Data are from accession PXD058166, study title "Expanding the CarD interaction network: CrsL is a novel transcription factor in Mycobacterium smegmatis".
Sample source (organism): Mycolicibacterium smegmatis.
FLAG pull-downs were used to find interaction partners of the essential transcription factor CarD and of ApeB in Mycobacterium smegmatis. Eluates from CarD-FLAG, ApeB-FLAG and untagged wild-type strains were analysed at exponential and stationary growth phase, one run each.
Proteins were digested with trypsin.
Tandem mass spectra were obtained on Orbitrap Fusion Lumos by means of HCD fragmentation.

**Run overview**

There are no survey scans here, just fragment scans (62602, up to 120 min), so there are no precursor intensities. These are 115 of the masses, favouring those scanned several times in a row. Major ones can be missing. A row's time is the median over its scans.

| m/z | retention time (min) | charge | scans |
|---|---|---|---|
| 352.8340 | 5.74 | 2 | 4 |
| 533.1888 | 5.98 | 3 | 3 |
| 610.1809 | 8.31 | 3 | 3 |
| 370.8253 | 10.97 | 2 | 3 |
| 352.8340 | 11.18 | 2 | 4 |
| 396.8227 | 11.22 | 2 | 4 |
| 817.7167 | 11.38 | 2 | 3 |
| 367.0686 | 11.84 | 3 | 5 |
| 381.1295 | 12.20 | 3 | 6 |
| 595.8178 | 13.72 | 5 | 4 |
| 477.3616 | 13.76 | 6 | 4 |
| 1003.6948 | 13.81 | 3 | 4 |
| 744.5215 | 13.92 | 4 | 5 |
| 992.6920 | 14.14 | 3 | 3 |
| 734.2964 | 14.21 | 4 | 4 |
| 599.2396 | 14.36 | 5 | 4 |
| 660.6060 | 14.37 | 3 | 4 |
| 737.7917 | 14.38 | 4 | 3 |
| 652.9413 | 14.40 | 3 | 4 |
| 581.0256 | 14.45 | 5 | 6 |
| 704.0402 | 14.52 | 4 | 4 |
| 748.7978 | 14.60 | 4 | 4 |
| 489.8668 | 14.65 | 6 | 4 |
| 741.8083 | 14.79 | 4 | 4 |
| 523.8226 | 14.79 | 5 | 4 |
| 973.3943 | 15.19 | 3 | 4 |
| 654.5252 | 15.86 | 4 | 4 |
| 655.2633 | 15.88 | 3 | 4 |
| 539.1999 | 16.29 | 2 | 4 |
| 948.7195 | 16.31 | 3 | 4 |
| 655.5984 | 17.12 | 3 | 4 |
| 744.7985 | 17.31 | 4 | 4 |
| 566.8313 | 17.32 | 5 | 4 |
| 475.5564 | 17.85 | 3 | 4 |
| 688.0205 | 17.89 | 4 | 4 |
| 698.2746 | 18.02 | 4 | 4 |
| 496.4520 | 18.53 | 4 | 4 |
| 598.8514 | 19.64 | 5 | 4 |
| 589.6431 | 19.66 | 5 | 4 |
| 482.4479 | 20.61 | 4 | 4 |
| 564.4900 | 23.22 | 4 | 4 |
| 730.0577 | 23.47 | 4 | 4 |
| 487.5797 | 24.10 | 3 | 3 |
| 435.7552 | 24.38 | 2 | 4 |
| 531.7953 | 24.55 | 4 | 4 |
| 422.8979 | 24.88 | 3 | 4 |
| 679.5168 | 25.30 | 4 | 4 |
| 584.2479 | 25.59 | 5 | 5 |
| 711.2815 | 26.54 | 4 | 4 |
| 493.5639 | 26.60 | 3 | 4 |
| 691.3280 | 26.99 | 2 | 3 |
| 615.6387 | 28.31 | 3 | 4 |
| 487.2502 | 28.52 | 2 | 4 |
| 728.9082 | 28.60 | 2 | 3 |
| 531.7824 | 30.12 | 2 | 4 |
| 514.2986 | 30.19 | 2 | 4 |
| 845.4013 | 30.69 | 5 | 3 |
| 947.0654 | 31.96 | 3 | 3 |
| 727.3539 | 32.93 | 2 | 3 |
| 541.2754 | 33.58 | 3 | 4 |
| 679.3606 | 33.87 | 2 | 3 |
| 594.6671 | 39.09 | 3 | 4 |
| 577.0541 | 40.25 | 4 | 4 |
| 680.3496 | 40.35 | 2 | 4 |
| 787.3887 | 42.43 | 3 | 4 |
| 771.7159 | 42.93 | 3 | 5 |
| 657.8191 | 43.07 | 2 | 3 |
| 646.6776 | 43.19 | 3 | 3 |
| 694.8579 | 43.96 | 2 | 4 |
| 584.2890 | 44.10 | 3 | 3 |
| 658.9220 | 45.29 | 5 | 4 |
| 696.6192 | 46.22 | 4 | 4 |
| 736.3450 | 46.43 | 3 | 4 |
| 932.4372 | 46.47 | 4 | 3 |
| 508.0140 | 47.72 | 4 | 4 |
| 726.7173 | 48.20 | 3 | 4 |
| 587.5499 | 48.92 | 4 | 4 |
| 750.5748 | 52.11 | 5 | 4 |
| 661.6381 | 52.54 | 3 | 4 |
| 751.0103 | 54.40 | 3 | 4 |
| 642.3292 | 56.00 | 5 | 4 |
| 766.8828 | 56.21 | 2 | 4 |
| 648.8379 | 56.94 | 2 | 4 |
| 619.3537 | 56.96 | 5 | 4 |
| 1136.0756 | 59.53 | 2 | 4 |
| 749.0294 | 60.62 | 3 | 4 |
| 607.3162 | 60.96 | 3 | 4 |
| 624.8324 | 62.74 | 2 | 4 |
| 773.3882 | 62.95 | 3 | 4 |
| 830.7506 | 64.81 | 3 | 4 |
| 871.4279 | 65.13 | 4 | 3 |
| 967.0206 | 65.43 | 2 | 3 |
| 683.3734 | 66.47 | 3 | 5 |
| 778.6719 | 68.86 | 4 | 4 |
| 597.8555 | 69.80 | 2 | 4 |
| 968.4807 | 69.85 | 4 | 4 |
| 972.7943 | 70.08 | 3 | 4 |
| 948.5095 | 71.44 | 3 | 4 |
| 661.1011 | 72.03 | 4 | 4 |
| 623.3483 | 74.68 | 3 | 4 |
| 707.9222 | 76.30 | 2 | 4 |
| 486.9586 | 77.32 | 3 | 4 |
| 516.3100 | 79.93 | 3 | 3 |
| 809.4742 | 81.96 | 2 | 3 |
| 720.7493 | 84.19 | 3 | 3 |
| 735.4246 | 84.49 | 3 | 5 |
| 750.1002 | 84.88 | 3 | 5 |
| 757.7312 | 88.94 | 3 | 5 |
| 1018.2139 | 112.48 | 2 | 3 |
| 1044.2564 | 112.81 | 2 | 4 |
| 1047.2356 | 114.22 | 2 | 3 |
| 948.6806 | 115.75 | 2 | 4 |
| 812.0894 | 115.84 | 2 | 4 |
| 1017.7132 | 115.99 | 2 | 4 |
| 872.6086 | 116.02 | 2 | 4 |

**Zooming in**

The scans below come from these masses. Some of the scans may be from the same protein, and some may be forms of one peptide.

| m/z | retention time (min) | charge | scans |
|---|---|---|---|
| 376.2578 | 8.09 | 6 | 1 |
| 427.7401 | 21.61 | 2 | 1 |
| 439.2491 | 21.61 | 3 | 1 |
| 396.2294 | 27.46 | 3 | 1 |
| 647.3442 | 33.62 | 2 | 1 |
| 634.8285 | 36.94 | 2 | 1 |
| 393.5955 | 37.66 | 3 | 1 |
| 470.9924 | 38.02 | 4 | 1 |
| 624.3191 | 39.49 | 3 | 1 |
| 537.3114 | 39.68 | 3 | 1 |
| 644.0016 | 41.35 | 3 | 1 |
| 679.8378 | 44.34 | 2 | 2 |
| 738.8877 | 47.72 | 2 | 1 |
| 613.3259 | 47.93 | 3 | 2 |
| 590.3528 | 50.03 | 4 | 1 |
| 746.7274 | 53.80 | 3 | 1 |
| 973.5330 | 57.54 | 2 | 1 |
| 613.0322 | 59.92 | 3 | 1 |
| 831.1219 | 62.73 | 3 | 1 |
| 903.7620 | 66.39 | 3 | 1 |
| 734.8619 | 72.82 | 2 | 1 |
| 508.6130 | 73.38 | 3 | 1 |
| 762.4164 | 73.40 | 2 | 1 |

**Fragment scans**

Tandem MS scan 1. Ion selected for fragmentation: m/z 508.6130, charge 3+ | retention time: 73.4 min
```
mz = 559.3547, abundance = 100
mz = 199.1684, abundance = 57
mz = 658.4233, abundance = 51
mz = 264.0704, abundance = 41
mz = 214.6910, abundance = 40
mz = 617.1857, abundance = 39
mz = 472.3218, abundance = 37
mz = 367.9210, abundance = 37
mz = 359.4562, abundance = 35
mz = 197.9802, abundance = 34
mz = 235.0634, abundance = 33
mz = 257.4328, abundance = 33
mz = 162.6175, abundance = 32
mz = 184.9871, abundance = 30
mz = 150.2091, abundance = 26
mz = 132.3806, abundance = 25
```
Putative peptide: SSFVNSMLVSLLAR (0.60)
Assigned peaks: y4 (472.32), y5 (559.35), y6 (658.42)

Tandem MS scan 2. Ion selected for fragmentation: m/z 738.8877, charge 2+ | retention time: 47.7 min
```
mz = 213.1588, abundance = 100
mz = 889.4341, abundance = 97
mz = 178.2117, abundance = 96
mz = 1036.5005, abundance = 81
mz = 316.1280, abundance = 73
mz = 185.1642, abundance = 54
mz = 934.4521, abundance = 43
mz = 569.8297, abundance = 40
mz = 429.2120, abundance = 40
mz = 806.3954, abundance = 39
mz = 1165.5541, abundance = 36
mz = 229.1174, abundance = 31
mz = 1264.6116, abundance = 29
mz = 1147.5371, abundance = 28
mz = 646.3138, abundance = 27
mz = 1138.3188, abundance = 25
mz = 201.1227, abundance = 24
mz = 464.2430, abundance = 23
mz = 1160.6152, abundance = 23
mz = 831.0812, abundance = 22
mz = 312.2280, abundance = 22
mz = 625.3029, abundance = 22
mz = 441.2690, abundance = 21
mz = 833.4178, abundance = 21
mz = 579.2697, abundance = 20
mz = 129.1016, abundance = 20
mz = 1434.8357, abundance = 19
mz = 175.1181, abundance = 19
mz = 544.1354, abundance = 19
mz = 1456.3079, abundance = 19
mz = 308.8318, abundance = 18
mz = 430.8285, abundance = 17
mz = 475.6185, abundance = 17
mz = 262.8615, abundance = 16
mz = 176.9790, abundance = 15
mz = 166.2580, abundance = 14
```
Putative peptide: IVVEFGSVDDLQR (0.99)
Assigned peaks: y1 (175.12), y5 (646.31), y8 (889.43), y9 (1036.50), y10 (1165.55), y11 (1264.61), b2 (213.16), b3 (312.23), b4 (441.27), y10-H2O (1147.54), a2 (185.16), internal-VE-CO (201.12), internal-VE (229.12)
Probably co-isolated: WELLQQVDTSTR, 2+, precursor 738.38. Ions: b2 (316.13), b3 (429.21), y4 (464.24), y5 (579.27), y7 (806.40), y8 (934.45), y10 (1160.62)

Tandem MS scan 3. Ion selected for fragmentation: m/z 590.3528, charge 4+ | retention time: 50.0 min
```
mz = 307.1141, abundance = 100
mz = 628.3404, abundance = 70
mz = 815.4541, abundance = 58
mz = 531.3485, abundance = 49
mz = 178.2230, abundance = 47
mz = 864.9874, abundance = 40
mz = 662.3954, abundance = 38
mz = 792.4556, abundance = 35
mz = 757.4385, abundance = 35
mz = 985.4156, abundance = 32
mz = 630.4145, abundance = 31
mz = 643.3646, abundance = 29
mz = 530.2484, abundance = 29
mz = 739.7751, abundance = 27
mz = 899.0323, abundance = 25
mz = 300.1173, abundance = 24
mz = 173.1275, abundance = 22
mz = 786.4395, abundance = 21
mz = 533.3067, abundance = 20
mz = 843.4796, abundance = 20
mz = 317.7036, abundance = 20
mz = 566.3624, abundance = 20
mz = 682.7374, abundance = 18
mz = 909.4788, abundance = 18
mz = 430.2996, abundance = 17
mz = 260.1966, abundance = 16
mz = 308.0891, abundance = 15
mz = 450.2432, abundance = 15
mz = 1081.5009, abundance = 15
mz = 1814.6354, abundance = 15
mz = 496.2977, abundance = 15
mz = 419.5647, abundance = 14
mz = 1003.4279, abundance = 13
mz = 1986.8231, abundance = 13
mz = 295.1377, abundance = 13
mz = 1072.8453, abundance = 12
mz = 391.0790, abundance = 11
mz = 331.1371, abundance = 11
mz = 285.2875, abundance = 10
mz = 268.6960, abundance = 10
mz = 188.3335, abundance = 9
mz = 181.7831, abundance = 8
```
Putative peptide: AAGIHLVLATQRPSVDVVTGLIK (0.90)
Assigned peaks: y2 (260.20), y4 (430.30), y5 (531.35), y6 (630.41), y15²⁺ (792.46), y19³⁺ (682.74), b5 (450.24), b7 (662.40), b16²⁺ (815.45), b17²⁺ (864.99)

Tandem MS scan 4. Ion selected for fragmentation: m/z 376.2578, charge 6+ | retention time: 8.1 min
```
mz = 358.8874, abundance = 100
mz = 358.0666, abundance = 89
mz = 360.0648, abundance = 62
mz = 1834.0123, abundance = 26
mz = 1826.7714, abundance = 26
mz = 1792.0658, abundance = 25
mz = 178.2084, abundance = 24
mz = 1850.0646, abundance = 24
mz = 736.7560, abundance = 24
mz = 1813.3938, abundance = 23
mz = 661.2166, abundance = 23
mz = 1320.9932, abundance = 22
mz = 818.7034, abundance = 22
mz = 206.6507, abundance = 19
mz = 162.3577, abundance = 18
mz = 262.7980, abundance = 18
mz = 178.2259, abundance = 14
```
Putative peptide: no reliable match

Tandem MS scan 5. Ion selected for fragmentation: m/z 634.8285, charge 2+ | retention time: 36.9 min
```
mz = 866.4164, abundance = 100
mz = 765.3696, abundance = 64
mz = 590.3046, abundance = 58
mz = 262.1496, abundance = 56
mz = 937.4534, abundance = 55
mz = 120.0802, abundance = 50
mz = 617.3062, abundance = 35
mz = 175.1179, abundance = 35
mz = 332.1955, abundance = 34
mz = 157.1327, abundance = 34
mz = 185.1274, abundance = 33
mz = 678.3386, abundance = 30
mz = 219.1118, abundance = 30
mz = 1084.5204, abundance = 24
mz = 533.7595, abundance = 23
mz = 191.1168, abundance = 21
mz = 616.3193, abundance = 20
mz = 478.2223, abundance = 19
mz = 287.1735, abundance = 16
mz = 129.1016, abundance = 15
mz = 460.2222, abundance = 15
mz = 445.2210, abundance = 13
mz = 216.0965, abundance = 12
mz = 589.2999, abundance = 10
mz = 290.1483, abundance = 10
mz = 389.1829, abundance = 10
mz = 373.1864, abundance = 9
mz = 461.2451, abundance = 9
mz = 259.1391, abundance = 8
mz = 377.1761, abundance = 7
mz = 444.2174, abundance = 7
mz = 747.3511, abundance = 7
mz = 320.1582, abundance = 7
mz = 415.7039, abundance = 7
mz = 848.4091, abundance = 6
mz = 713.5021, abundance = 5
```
Putative peptide: LAFATSSLTDSR (0.99)
Assigned peaks: y1 (175.12), y2 (262.15), y3 (377.18), y4 (478.22), y7 (765.37), y8 (866.42), y9 (937.45), y10 (1084.52), b2 (185.13), b3 (332.20), b7 (678.34), y8-H2O (848.41), y9-H2O²⁺ (460.22), y10-H2O²⁺ (533.76), a2 (157.13), internal-AF-CO (191.12), internal-AF (219.11), internal-AFA (290.15), internal-FAT (320.16), Imm-F (120.08)

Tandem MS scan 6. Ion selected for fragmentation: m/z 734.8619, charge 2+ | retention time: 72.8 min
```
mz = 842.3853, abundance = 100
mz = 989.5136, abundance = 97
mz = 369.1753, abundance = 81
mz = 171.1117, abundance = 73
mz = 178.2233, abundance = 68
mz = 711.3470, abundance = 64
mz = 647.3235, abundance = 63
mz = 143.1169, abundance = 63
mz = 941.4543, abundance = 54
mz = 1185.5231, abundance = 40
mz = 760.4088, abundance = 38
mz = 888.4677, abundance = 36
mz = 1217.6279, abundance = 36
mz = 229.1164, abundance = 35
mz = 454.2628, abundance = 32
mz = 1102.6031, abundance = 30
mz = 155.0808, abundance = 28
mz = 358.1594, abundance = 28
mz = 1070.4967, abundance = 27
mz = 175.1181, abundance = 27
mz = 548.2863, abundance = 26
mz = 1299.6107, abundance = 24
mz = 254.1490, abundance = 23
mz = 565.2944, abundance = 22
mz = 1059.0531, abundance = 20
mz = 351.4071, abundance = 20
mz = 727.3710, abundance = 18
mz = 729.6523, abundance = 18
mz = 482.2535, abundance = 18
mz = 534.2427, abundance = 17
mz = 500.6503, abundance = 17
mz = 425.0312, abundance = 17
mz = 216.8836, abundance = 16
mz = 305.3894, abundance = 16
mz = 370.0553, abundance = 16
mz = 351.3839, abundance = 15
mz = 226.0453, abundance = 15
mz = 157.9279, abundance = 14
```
Putative peptide: AVIDEVMYELMR (0.99)
Assigned peaks: y1 (175.12), y4 (548.29), y5 (711.35), y6 (842.39), y7 (941.45), y8 (1070.50), y9 (1185.52), b2 (171.11), a2 (143.12), internal-IDE (358.16)

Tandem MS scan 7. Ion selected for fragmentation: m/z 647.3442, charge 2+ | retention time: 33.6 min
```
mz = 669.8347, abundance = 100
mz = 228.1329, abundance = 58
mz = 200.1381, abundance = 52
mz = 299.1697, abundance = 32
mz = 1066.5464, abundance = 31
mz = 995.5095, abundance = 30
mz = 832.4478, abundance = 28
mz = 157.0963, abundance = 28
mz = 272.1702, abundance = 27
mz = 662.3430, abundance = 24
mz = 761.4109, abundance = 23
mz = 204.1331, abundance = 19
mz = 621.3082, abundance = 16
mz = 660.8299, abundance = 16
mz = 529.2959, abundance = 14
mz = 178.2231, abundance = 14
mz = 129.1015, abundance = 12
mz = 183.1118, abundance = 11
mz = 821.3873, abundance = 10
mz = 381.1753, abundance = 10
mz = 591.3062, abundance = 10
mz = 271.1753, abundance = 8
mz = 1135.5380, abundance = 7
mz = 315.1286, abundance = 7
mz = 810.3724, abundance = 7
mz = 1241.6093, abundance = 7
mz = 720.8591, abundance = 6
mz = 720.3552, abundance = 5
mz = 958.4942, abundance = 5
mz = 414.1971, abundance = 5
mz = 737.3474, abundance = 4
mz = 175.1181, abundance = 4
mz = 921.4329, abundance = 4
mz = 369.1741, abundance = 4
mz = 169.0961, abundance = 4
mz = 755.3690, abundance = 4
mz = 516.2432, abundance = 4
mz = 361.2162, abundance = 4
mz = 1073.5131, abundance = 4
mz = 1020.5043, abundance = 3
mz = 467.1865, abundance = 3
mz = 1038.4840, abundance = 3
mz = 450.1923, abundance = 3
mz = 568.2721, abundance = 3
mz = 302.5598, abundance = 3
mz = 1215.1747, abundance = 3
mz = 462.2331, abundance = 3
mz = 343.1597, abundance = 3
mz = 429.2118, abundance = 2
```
Putative peptide: NIAYAVATESVR (0.99)
Assigned peaks: y1 (175.12), y3 (361.22), y5 (591.31), y6 (662.34), y7 (761.41), y8 (832.45), y9 (995.51), y10 (1066.55), b2 (228.13), b3 (299.17), b4 (462.23), b5-NH3 (516.24), a2 (200.14), a3 (271.18)
Probably co-isolated: VGAADSTPPADWDKPLDGK, 3+, precursor 647.32. Ions: b2 (157.10), y2 (204.13), b5 (414.20), y5 (529.30), y8 (958.49), y9 (1073.51), y11 (1241.61)

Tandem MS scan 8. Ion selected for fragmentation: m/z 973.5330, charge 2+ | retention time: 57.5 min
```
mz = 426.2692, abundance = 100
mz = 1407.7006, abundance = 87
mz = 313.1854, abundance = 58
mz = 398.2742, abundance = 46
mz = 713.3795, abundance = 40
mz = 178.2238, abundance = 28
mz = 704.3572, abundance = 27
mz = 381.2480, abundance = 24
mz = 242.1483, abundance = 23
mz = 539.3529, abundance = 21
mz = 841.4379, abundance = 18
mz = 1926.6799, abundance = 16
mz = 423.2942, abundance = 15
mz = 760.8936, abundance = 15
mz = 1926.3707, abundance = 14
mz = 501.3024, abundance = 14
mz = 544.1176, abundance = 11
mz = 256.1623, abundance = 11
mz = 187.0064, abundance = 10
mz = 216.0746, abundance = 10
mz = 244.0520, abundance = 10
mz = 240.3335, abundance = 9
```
Putative peptide: GLAALIPTGPVDGAPDGLSPK (0.90)
Assigned peaks: y5 (501.30), y7 (713.38), y9 (841.44), y15 (1407.70), y15²⁺ (704.36), y16²⁺ (760.89), b3 (242.15), b4 (313.19), b5 (426.27), b6 (539.35), a5 (398.27), internal-LAA (256.16)

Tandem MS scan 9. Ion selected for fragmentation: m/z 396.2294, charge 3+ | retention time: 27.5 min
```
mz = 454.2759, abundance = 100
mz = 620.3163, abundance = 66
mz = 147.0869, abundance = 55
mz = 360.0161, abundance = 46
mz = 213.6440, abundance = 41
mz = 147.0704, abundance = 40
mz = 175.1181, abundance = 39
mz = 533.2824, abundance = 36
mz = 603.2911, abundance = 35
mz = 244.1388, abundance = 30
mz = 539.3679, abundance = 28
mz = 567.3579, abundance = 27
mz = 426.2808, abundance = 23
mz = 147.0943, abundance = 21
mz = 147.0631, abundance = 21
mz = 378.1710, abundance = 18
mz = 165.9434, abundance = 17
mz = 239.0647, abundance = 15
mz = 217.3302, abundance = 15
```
Putative peptide: SRPLISNMIR (0.99)
Assigned peaks: y1 (175.12), y4 (533.28), y5 (620.32), b2 (244.14), b4 (454.28), b5 (567.36), y5-NH3 (603.29), a4 (426.28)

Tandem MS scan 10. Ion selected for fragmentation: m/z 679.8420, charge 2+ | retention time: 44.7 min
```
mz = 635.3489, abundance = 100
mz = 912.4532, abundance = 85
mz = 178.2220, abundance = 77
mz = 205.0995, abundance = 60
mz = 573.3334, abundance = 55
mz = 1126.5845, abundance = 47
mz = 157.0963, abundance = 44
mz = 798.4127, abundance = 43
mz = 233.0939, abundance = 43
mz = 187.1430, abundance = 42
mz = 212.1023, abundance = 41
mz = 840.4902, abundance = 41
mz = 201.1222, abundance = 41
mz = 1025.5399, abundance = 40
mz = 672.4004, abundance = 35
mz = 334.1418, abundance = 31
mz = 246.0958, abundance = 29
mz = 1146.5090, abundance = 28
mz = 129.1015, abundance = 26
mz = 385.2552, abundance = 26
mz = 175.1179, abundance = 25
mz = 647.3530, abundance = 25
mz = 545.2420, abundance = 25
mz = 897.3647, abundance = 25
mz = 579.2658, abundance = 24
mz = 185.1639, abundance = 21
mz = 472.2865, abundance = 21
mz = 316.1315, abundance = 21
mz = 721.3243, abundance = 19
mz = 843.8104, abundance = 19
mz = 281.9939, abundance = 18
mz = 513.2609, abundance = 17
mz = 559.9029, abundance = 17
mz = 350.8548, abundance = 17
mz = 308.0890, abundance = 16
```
Putative peptide: TMTLNYYSPLR (0.99)
Assigned peaks: y1 (175.12), y3 (385.26), y4 (472.29), y5 (635.35), y6 (798.41), y7 (912.45), y8 (1025.54), y9 (1126.58), b2 (233.09), b3 (334.14), b3-H2O (316.13), a2 (205.10)

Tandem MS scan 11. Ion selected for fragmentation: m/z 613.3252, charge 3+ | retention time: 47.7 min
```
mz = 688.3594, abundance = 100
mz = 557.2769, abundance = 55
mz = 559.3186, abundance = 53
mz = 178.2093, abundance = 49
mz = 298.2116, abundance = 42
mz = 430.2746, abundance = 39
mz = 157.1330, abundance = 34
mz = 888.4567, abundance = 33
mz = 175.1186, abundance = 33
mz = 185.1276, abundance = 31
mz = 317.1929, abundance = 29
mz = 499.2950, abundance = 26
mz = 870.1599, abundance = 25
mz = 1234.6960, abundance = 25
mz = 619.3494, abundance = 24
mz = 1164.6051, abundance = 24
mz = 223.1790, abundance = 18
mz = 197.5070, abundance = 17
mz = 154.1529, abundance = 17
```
Putative peptide: ALLALEGGPEAQEELAAR (0.90)
Assigned peaks: y1 (175.12), y3 (317.19), y4 (430.27), y5 (559.32), y6 (688.36), y10²⁺ (557.28), b2 (185.13), b3 (298.21), a2 (157.13)

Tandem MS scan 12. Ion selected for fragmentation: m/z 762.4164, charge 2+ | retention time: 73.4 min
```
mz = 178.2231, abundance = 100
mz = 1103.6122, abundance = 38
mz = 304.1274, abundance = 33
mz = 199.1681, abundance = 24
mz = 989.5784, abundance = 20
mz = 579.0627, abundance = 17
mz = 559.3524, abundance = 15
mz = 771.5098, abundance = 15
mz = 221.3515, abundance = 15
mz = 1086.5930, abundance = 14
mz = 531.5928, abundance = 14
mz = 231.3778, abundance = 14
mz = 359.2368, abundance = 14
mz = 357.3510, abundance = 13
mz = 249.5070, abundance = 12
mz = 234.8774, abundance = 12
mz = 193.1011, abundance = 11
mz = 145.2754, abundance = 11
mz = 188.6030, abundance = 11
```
Putative peptide: SSFVNSMLVSLLAR (0.90)
Assigned peaks: y3 (359.24), y5 (559.35), y7 (771.51), y9 (989.58), y10 (1103.61), y10-NH3 (1086.59), b3-H2O (304.13)

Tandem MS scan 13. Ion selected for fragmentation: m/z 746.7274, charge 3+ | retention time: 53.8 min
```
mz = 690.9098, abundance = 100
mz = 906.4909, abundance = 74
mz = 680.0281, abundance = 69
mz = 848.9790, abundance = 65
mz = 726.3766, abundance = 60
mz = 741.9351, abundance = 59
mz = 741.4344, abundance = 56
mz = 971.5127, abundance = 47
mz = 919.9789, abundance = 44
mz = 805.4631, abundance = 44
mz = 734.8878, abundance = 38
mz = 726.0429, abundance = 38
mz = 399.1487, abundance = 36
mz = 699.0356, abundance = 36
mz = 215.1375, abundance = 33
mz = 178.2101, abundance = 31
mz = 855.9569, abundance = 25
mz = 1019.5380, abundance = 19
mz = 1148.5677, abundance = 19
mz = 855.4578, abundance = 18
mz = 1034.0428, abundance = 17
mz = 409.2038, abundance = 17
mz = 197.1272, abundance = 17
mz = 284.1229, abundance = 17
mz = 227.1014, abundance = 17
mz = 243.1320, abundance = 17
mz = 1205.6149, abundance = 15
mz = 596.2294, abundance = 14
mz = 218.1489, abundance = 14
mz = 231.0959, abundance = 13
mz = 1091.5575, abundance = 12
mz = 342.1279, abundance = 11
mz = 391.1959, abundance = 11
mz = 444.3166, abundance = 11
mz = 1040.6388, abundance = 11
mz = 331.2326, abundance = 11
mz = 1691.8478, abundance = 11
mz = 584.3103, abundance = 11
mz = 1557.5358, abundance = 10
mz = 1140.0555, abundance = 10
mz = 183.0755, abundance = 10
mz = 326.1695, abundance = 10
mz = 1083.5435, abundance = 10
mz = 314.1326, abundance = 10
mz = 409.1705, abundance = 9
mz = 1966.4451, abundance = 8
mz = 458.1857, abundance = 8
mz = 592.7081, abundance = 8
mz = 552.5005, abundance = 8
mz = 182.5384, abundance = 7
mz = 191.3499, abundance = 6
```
Putative peptide: (ac)-TGPEDSQTPSRPISVAELLAK (0.99)
Assigned peaks: y2 (218.15), y3 (331.23), y4 (444.32), y10 (1040.64), y13²⁺ (690.91), y14²⁺ (741.43), y15²⁺ (805.46), y16²⁺ (848.98), y17²⁺ (906.49), y19²⁺ (1019.54), y19³⁺ (680.03), y20³⁺ (699.04), b2-H2O (183.08), b4-H2O (409.17), internal-GPE (284.12), internal-PED (342.13), internal-GPED (399.15), y14²⁺ 13C (741.94)

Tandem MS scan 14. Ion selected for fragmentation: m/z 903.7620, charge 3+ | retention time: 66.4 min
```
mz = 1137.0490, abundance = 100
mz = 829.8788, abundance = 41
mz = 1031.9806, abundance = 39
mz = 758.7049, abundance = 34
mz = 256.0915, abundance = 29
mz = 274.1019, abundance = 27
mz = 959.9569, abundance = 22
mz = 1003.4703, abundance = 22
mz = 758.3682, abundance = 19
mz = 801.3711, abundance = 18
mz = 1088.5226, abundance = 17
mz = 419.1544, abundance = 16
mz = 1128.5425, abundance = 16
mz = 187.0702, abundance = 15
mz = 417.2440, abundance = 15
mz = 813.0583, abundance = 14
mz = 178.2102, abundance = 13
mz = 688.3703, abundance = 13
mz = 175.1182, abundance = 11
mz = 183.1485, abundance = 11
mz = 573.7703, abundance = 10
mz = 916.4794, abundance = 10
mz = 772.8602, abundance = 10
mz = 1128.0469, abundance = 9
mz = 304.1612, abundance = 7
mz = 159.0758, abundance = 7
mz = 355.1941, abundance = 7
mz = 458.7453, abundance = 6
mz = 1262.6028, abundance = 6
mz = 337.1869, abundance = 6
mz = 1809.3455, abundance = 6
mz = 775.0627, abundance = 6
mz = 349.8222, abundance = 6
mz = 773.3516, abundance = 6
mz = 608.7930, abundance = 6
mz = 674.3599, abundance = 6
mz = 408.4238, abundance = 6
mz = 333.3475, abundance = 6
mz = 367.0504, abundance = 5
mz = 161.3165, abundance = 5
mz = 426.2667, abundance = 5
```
Putative peptide: DASYPLGSLFGGPSVDDDLDRDLER (0.99)
Assigned peaks: y1 (175.12), y2 (304.16), y3 (417.24), y5 (688.37), y7 (916.48), y7²⁺ (458.75), y9²⁺ (573.77), y13²⁺ (772.86), y14²⁺ (801.37), y15²⁺ (829.88), y17²⁺ (959.96), y18²⁺ (1003.47), y19²⁺ (1031.98), y20²⁺ (1088.52), y21²⁺ (1137.05), b2 (187.07), b3 (274.10), b13 (1262.60), y21-H2O²⁺ (1128.05), b3-H2O (256.09), b4-H2O (419.15), a2 (159.08), internal-PLGS (355.19), y21-H2O²⁺ 13C (1128.54)

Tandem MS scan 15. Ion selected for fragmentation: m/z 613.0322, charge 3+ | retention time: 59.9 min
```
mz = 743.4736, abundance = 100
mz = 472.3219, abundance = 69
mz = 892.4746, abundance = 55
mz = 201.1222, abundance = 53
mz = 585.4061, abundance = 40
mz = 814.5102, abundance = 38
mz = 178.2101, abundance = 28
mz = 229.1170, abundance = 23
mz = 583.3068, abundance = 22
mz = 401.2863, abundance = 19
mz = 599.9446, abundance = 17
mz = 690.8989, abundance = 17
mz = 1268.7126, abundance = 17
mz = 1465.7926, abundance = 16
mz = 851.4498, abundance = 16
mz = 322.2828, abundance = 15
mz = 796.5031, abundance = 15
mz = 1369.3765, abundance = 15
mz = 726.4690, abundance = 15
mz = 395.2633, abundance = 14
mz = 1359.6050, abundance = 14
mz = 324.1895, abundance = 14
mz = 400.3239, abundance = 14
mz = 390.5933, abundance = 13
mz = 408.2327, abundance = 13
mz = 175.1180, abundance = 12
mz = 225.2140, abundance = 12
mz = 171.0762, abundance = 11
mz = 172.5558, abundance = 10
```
Putative peptide: EVLVKPEDLAGTLALIR (0.99)
Assigned peaks: y1 (175.12), y3 (401.29), y4 (472.32), y5 (585.41), y7 (743.47), y8 (814.51), y12 (1268.71), b2 (229.12), y8-H2O (796.50), b3-H2O (324.19), b8-H2O (892.47), a2 (201.12)

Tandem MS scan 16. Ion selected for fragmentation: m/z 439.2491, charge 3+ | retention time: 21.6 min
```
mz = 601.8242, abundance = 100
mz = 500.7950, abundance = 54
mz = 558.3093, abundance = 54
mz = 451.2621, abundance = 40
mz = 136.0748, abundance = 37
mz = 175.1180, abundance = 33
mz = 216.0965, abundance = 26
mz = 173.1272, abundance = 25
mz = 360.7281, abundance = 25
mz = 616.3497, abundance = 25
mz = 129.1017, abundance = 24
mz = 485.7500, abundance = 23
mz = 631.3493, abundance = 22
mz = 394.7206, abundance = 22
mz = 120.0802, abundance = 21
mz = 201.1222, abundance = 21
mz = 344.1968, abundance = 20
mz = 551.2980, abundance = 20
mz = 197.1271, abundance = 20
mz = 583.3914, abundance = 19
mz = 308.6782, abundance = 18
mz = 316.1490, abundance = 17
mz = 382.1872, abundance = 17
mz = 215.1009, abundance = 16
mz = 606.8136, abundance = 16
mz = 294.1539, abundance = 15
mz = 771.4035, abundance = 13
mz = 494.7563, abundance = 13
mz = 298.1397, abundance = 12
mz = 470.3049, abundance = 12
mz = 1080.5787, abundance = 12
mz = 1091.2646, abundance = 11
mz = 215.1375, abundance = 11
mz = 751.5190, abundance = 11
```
Putative peptide: LSDVLTAPSTRR (0.99)
Assigned peaks: y1 (175.12), y5 (616.35), y5²⁺ (308.68), y6²⁺ (344.20), y7²⁺ (394.72), y8²⁺ (451.26), y9²⁺ (500.80), y10²⁺ (558.31), y11²⁺ (601.82), b2 (201.12), b3 (316.15), y7-NH3 (771.40), b3-H2O (298.14), a2 (173.13), internal-LT-H2O (197.13), internal-DV (215.10), internal-LT (215.14)

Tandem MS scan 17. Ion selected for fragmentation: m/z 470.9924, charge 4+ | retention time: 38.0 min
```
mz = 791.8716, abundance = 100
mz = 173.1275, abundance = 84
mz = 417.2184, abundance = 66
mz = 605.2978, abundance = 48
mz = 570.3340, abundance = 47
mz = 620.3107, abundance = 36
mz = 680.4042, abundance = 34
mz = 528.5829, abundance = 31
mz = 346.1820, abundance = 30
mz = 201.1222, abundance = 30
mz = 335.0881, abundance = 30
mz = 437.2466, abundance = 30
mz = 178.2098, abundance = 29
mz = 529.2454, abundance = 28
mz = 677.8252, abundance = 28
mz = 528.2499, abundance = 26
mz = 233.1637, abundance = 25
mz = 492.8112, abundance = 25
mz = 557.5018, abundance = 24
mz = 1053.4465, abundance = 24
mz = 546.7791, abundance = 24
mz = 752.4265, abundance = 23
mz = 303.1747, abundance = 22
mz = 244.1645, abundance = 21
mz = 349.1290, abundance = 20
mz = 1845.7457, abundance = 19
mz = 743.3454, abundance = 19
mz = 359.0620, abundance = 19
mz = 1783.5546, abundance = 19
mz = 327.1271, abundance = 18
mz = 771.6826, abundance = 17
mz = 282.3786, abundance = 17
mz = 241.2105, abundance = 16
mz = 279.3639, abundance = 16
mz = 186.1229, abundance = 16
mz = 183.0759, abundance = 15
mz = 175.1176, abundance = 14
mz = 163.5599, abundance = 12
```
Putative peptide: IGKPMDFSRFDGLAGNR (0.99)
Assigned peaks: y1 (175.12), y3 (346.18), y4 (417.22), y10²⁺ (546.78), y11²⁺ (620.31), y12²⁺ (677.83), y13²⁺ (743.35), y14²⁺ (791.87), y14³⁺ (528.25), y14³⁺ 13C (528.58)

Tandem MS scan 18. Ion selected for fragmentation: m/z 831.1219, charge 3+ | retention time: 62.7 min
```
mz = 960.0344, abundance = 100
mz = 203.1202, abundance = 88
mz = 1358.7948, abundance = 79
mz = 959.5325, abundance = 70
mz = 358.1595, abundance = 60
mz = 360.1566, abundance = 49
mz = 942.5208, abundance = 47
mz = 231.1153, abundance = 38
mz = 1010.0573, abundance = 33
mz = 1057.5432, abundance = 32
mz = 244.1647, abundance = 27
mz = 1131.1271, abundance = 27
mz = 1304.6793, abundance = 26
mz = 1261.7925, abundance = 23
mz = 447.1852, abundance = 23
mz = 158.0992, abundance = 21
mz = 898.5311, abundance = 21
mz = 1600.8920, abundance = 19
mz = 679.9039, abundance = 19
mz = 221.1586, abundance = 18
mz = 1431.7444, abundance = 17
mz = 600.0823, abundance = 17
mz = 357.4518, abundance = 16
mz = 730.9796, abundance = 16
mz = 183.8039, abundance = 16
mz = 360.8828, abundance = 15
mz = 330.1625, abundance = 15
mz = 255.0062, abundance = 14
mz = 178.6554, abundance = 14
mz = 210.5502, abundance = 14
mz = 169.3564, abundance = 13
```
Putative peptide: MVELTPYEGIPHLITPIITEPK (0.90)
Assigned peaks: y2 (244.16), y8 (898.53), y12 (1358.79), y12²⁺ (679.90), y17²⁺ (959.53), y18²⁺ (1010.06), y20²⁺ (1131.13), b2 (231.12), b3 (360.16), a2 (203.12), internal-PYEG (447.19), y17²⁺ 13C (960.03)

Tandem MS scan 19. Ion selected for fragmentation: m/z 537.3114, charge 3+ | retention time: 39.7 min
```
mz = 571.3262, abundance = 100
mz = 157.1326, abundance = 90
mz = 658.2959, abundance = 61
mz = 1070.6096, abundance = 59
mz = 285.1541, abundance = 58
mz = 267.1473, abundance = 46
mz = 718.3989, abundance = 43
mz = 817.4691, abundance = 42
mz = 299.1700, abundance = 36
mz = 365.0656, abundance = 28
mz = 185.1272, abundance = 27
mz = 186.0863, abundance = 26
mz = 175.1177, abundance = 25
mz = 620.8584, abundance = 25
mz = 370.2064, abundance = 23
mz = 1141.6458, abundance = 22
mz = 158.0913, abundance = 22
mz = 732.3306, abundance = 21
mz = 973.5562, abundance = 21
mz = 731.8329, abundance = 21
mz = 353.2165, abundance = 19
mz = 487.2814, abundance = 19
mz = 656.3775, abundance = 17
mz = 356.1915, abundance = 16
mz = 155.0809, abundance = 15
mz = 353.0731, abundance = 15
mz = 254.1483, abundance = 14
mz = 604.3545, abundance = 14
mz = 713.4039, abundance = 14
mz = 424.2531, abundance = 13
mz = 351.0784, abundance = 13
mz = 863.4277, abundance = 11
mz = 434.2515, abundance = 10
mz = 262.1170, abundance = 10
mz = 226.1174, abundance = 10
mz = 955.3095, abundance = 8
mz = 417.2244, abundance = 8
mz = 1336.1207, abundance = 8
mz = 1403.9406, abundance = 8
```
Putative peptide: ALNAVAPGVVNAVMKR (0.99)
Assigned peaks: y1 (175.12), y3 (434.25), y5 (604.35), y6 (718.40), y7 (817.47), y9 (973.56), y9²⁺ (487.28), y10 (1070.61), y11 (1141.65), y11²⁺ (571.33), y12²⁺ (620.86), y13²⁺ (656.38), y14²⁺ (713.40), b2 (185.13), b3 (299.17), b4 (370.21), y1-NH3 (158.09), y3-NH3 (417.22), a2 (157.13), internal-PG (155.08), internal-NA (186.09), internal-APG (226.12), internal-PGV (254.15), internal-NAV (285.15), internal-PGVV (353.22), internal-NAVA (356.19)

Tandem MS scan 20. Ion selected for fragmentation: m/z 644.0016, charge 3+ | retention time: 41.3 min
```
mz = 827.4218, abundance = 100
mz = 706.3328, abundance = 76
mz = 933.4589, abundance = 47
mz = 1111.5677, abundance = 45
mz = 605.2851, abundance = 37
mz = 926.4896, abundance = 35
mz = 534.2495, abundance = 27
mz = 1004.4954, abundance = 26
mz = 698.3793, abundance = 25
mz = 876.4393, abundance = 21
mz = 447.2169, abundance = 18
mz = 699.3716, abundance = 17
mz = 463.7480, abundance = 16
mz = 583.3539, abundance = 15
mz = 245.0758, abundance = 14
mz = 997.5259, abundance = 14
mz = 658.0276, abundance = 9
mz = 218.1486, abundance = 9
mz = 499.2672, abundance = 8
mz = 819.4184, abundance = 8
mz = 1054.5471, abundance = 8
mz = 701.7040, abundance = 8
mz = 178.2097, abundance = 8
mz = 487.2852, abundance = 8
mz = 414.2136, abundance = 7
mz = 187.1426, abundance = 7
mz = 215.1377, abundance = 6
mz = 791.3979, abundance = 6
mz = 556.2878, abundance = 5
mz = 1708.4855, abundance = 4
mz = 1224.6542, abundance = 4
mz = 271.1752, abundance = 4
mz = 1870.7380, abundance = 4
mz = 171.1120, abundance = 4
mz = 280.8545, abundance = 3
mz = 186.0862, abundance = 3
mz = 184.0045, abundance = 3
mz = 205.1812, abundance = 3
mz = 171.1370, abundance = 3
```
Putative peptide: RAELLDEVAGGITASGGDAK (0.99)
Assigned peaks: y2 (218.15), y5 (447.22), y6 (534.25), y7 (605.29), y8 (706.33), y9 (819.42), y10 (876.44), y11 (933.46), y12 (1004.50), b5 (583.35), b6 (698.38), b7 (827.42), b7²⁺ (414.21), b8 (926.49), b8²⁺ (463.75), b9 (997.53), b9²⁺ (499.27), b10 (1054.55), b11 (1111.57), b11²⁺ (556.29), b12 (1224.65), internal-VA (171.11), internal-AGG (186.09), internal-IT-CO (187.14), internal-IT (215.14), internal-DE (245.08)

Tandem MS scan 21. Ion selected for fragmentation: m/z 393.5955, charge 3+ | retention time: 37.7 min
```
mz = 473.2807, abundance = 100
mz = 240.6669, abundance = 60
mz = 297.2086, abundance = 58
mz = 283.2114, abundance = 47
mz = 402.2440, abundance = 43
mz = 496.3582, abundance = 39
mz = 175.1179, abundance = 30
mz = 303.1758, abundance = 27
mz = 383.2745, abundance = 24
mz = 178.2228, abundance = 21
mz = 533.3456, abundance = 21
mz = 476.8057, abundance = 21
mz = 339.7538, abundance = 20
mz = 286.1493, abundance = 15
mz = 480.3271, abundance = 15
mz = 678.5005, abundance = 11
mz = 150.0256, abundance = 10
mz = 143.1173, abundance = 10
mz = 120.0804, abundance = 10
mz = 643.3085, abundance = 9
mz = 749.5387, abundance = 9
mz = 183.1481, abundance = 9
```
Putative peptide: LLRLPIAVQR (0.99)
Assigned peaks: y1 (175.12), y2 (303.18), y3 (402.24), y4 (473.28), y8²⁺ (476.81), y9²⁺ (533.35), b3 (383.27), b4 (496.36), b5²⁺ (297.21), y2-NH3 (286.15), internal-LRLP (480.33)

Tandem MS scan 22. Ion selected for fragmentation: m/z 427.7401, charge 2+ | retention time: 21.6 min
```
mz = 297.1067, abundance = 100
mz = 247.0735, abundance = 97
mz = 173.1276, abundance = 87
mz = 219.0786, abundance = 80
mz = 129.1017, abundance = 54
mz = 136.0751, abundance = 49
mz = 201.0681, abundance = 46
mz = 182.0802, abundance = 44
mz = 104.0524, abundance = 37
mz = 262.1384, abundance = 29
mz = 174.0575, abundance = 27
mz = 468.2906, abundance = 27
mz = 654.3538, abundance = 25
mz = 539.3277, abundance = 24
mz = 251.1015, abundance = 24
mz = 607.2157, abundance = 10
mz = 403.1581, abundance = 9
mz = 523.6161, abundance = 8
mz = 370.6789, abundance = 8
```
Putative peptide: SIDAPVPR (0.90)
Assigned peaks: y4 (468.29), y5 (539.33), y6 (654.35), a2 (173.13)

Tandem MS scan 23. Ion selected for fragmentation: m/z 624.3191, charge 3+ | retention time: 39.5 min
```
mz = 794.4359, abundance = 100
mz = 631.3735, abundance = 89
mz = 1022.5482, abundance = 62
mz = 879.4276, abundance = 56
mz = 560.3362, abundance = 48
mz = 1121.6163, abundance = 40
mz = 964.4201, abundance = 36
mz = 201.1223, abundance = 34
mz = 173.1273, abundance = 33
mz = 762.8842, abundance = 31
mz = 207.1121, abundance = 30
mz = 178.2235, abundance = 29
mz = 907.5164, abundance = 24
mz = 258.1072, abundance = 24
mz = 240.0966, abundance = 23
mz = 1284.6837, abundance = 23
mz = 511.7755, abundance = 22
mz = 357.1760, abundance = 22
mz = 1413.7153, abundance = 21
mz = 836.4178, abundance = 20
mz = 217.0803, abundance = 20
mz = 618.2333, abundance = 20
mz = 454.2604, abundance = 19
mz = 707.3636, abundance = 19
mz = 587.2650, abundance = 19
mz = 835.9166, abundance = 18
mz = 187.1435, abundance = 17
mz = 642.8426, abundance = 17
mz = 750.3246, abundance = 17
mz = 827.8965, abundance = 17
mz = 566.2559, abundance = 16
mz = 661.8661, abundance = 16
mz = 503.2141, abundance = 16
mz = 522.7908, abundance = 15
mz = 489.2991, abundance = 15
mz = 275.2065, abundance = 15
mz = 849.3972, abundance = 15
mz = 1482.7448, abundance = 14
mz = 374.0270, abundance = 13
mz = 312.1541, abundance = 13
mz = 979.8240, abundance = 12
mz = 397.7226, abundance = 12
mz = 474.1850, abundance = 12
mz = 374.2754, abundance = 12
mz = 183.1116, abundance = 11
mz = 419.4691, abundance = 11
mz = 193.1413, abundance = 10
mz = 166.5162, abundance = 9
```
Putative peptide: LSEQEYVDLYAADVKK (0.99)
Assigned peaks: y2 (275.21), y3 (374.28), y4 (489.30), y5 (560.34), y6 (631.37), y7 (794.44), y7²⁺ (397.72), y8 (907.52), y8²⁺ (454.26), y9 (1022.55), y9²⁺ (511.78), y10 (1121.62), y11 (1284.68), y11²⁺ (642.84), y12 (1413.72), y12²⁺ (707.36), y14²⁺ (835.92), y15²⁺ (879.43), b2 (201.12), b5 (587.27), b6 (750.32), b7 (849.40), b8 (964.42), y13-NH3²⁺ (762.88), b2-H2O (183.11), b3-H2O (312.15), a2 (173.13), internal-SE (217.08), internal-EQ-H2O (240.10), internal-EQ (258.11), internal-AADV (357.18), y14²⁺ 13C (836.42)

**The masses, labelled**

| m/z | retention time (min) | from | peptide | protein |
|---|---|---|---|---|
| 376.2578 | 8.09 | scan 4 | no label | - |
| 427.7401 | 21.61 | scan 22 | SIDAPVPR | Unidentified antibiotic-transport integral membrane ABC transporter (I7G1A7) |
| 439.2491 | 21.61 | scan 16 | LSDVLTAPSTRR | DNA translocase FtsK (A0QVT6) |
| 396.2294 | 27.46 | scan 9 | SRPLISNMIR | parB |
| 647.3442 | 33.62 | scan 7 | NIAYAVATESVR | DNA translocase FtsK (A0QVT6) |
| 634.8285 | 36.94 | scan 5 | LAFATSSLTDSR | DNA translocase FtsK (A0QVT6) |
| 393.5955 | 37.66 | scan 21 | LLRLPIAVQR | parB |
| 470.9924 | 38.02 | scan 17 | IGKPMDFSRFDGLAGNR | 1-acylglycerol-3-phosphate O-acyltransferase (A0R037) |
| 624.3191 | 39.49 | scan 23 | LSEQEYVDLYAADVKK | 1-acylglycerol-3-phosphate O-acyltransferase (A0R037) |
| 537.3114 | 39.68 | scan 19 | ALNAVAPGVVNAVMKR | Short-chain dehydrogenase/reductase SDR (I7G2Y6) |
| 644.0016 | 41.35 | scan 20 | RAELLDEVAGGITASGGDAK | Short-chain dehydrogenase/reductase SDR (I7G2Y6) |
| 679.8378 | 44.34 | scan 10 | TMTLNYYSPLR | Short-chain dehydrogenase/reductase SDR (I7G2Y6) |
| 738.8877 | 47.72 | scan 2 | IVVEFGSVDDLQR | parB |
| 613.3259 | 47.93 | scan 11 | ALLALEGGPEAQEELAAR | parB |
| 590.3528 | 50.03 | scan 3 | AAGIHLVLATQRPSVDVVTGLIK | DNA translocase FtsK (A0QVT6) |
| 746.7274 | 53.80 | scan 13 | (ac)-TGPEDSQTPSRPISVAELLAK | Transmembrane protein (I7FXB8) |
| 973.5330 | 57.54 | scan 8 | GLAALIPTGPVDGAPDGLSPK | parB |
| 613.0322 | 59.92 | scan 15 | EVLVKPEDLAGTLALIR | DNA translocase FtsK (A0QVT6) |
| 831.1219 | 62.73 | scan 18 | MVELTPYEGIPHLITPIITEPK | DNA translocase FtsK (A0QVT6) |
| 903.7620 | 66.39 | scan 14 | DASYPLGSLFGGPSVDDDLDRDLER | Transmembrane protein (I7FXB8) |
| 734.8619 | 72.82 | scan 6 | AVIDEVMYELMR | 1-acylglycerol-3-phosphate O-acyltransferase (A0R037) |
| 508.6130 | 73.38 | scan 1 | SSFVNSMLVSLLAR (uncertain) | DNA translocase FtsK (A0QVT6), if the peptide is right |
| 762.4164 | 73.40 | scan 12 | SSFVNSMLVSLLAR | DNA translocase FtsK (A0QVT6) |

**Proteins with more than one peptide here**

- Scans 2, 8, 9, 11 and 21: 5 peptides of Chromosome-partitioning protein parB (parB, I7GC04). These scans cover residues 14-34, 215-234, 248-265 and 329-341 of its 351 residues.
- Scans 3, 5, 7, 12, 15, 16 and 18: 7 peptides of DNA translocase FtsK (MSMEG_2690, A0QVT6). These scans cover residues 499-510, 535-546, 585-598, 613-634, 721-743, 750-761 and 894-910 of its 926 residues. Scan 1 may belong here too.
- Scans 6, 17 and 23: 3 peptides of 1-acylglycerol-3-phosphate O-acyltransferase (MSMEG_4248, A0R037). These scans cover residues 174-190 and 195-222 of its 241 residues.
- Scans 10, 19 and 20: 3 peptides of Short-chain dehydrogenase/reductase SDR (MSMEI_1041, I7G2Y6). These scans cover residues 73-92, 146-156 and 272-287 of its 304 residues.
- Scans 13 and 14: 2 peptides of Transmembrane protein (MSMEI_0917, I7FXB8). These scans cover residues 2-22 and 218-242 of its 356 residues.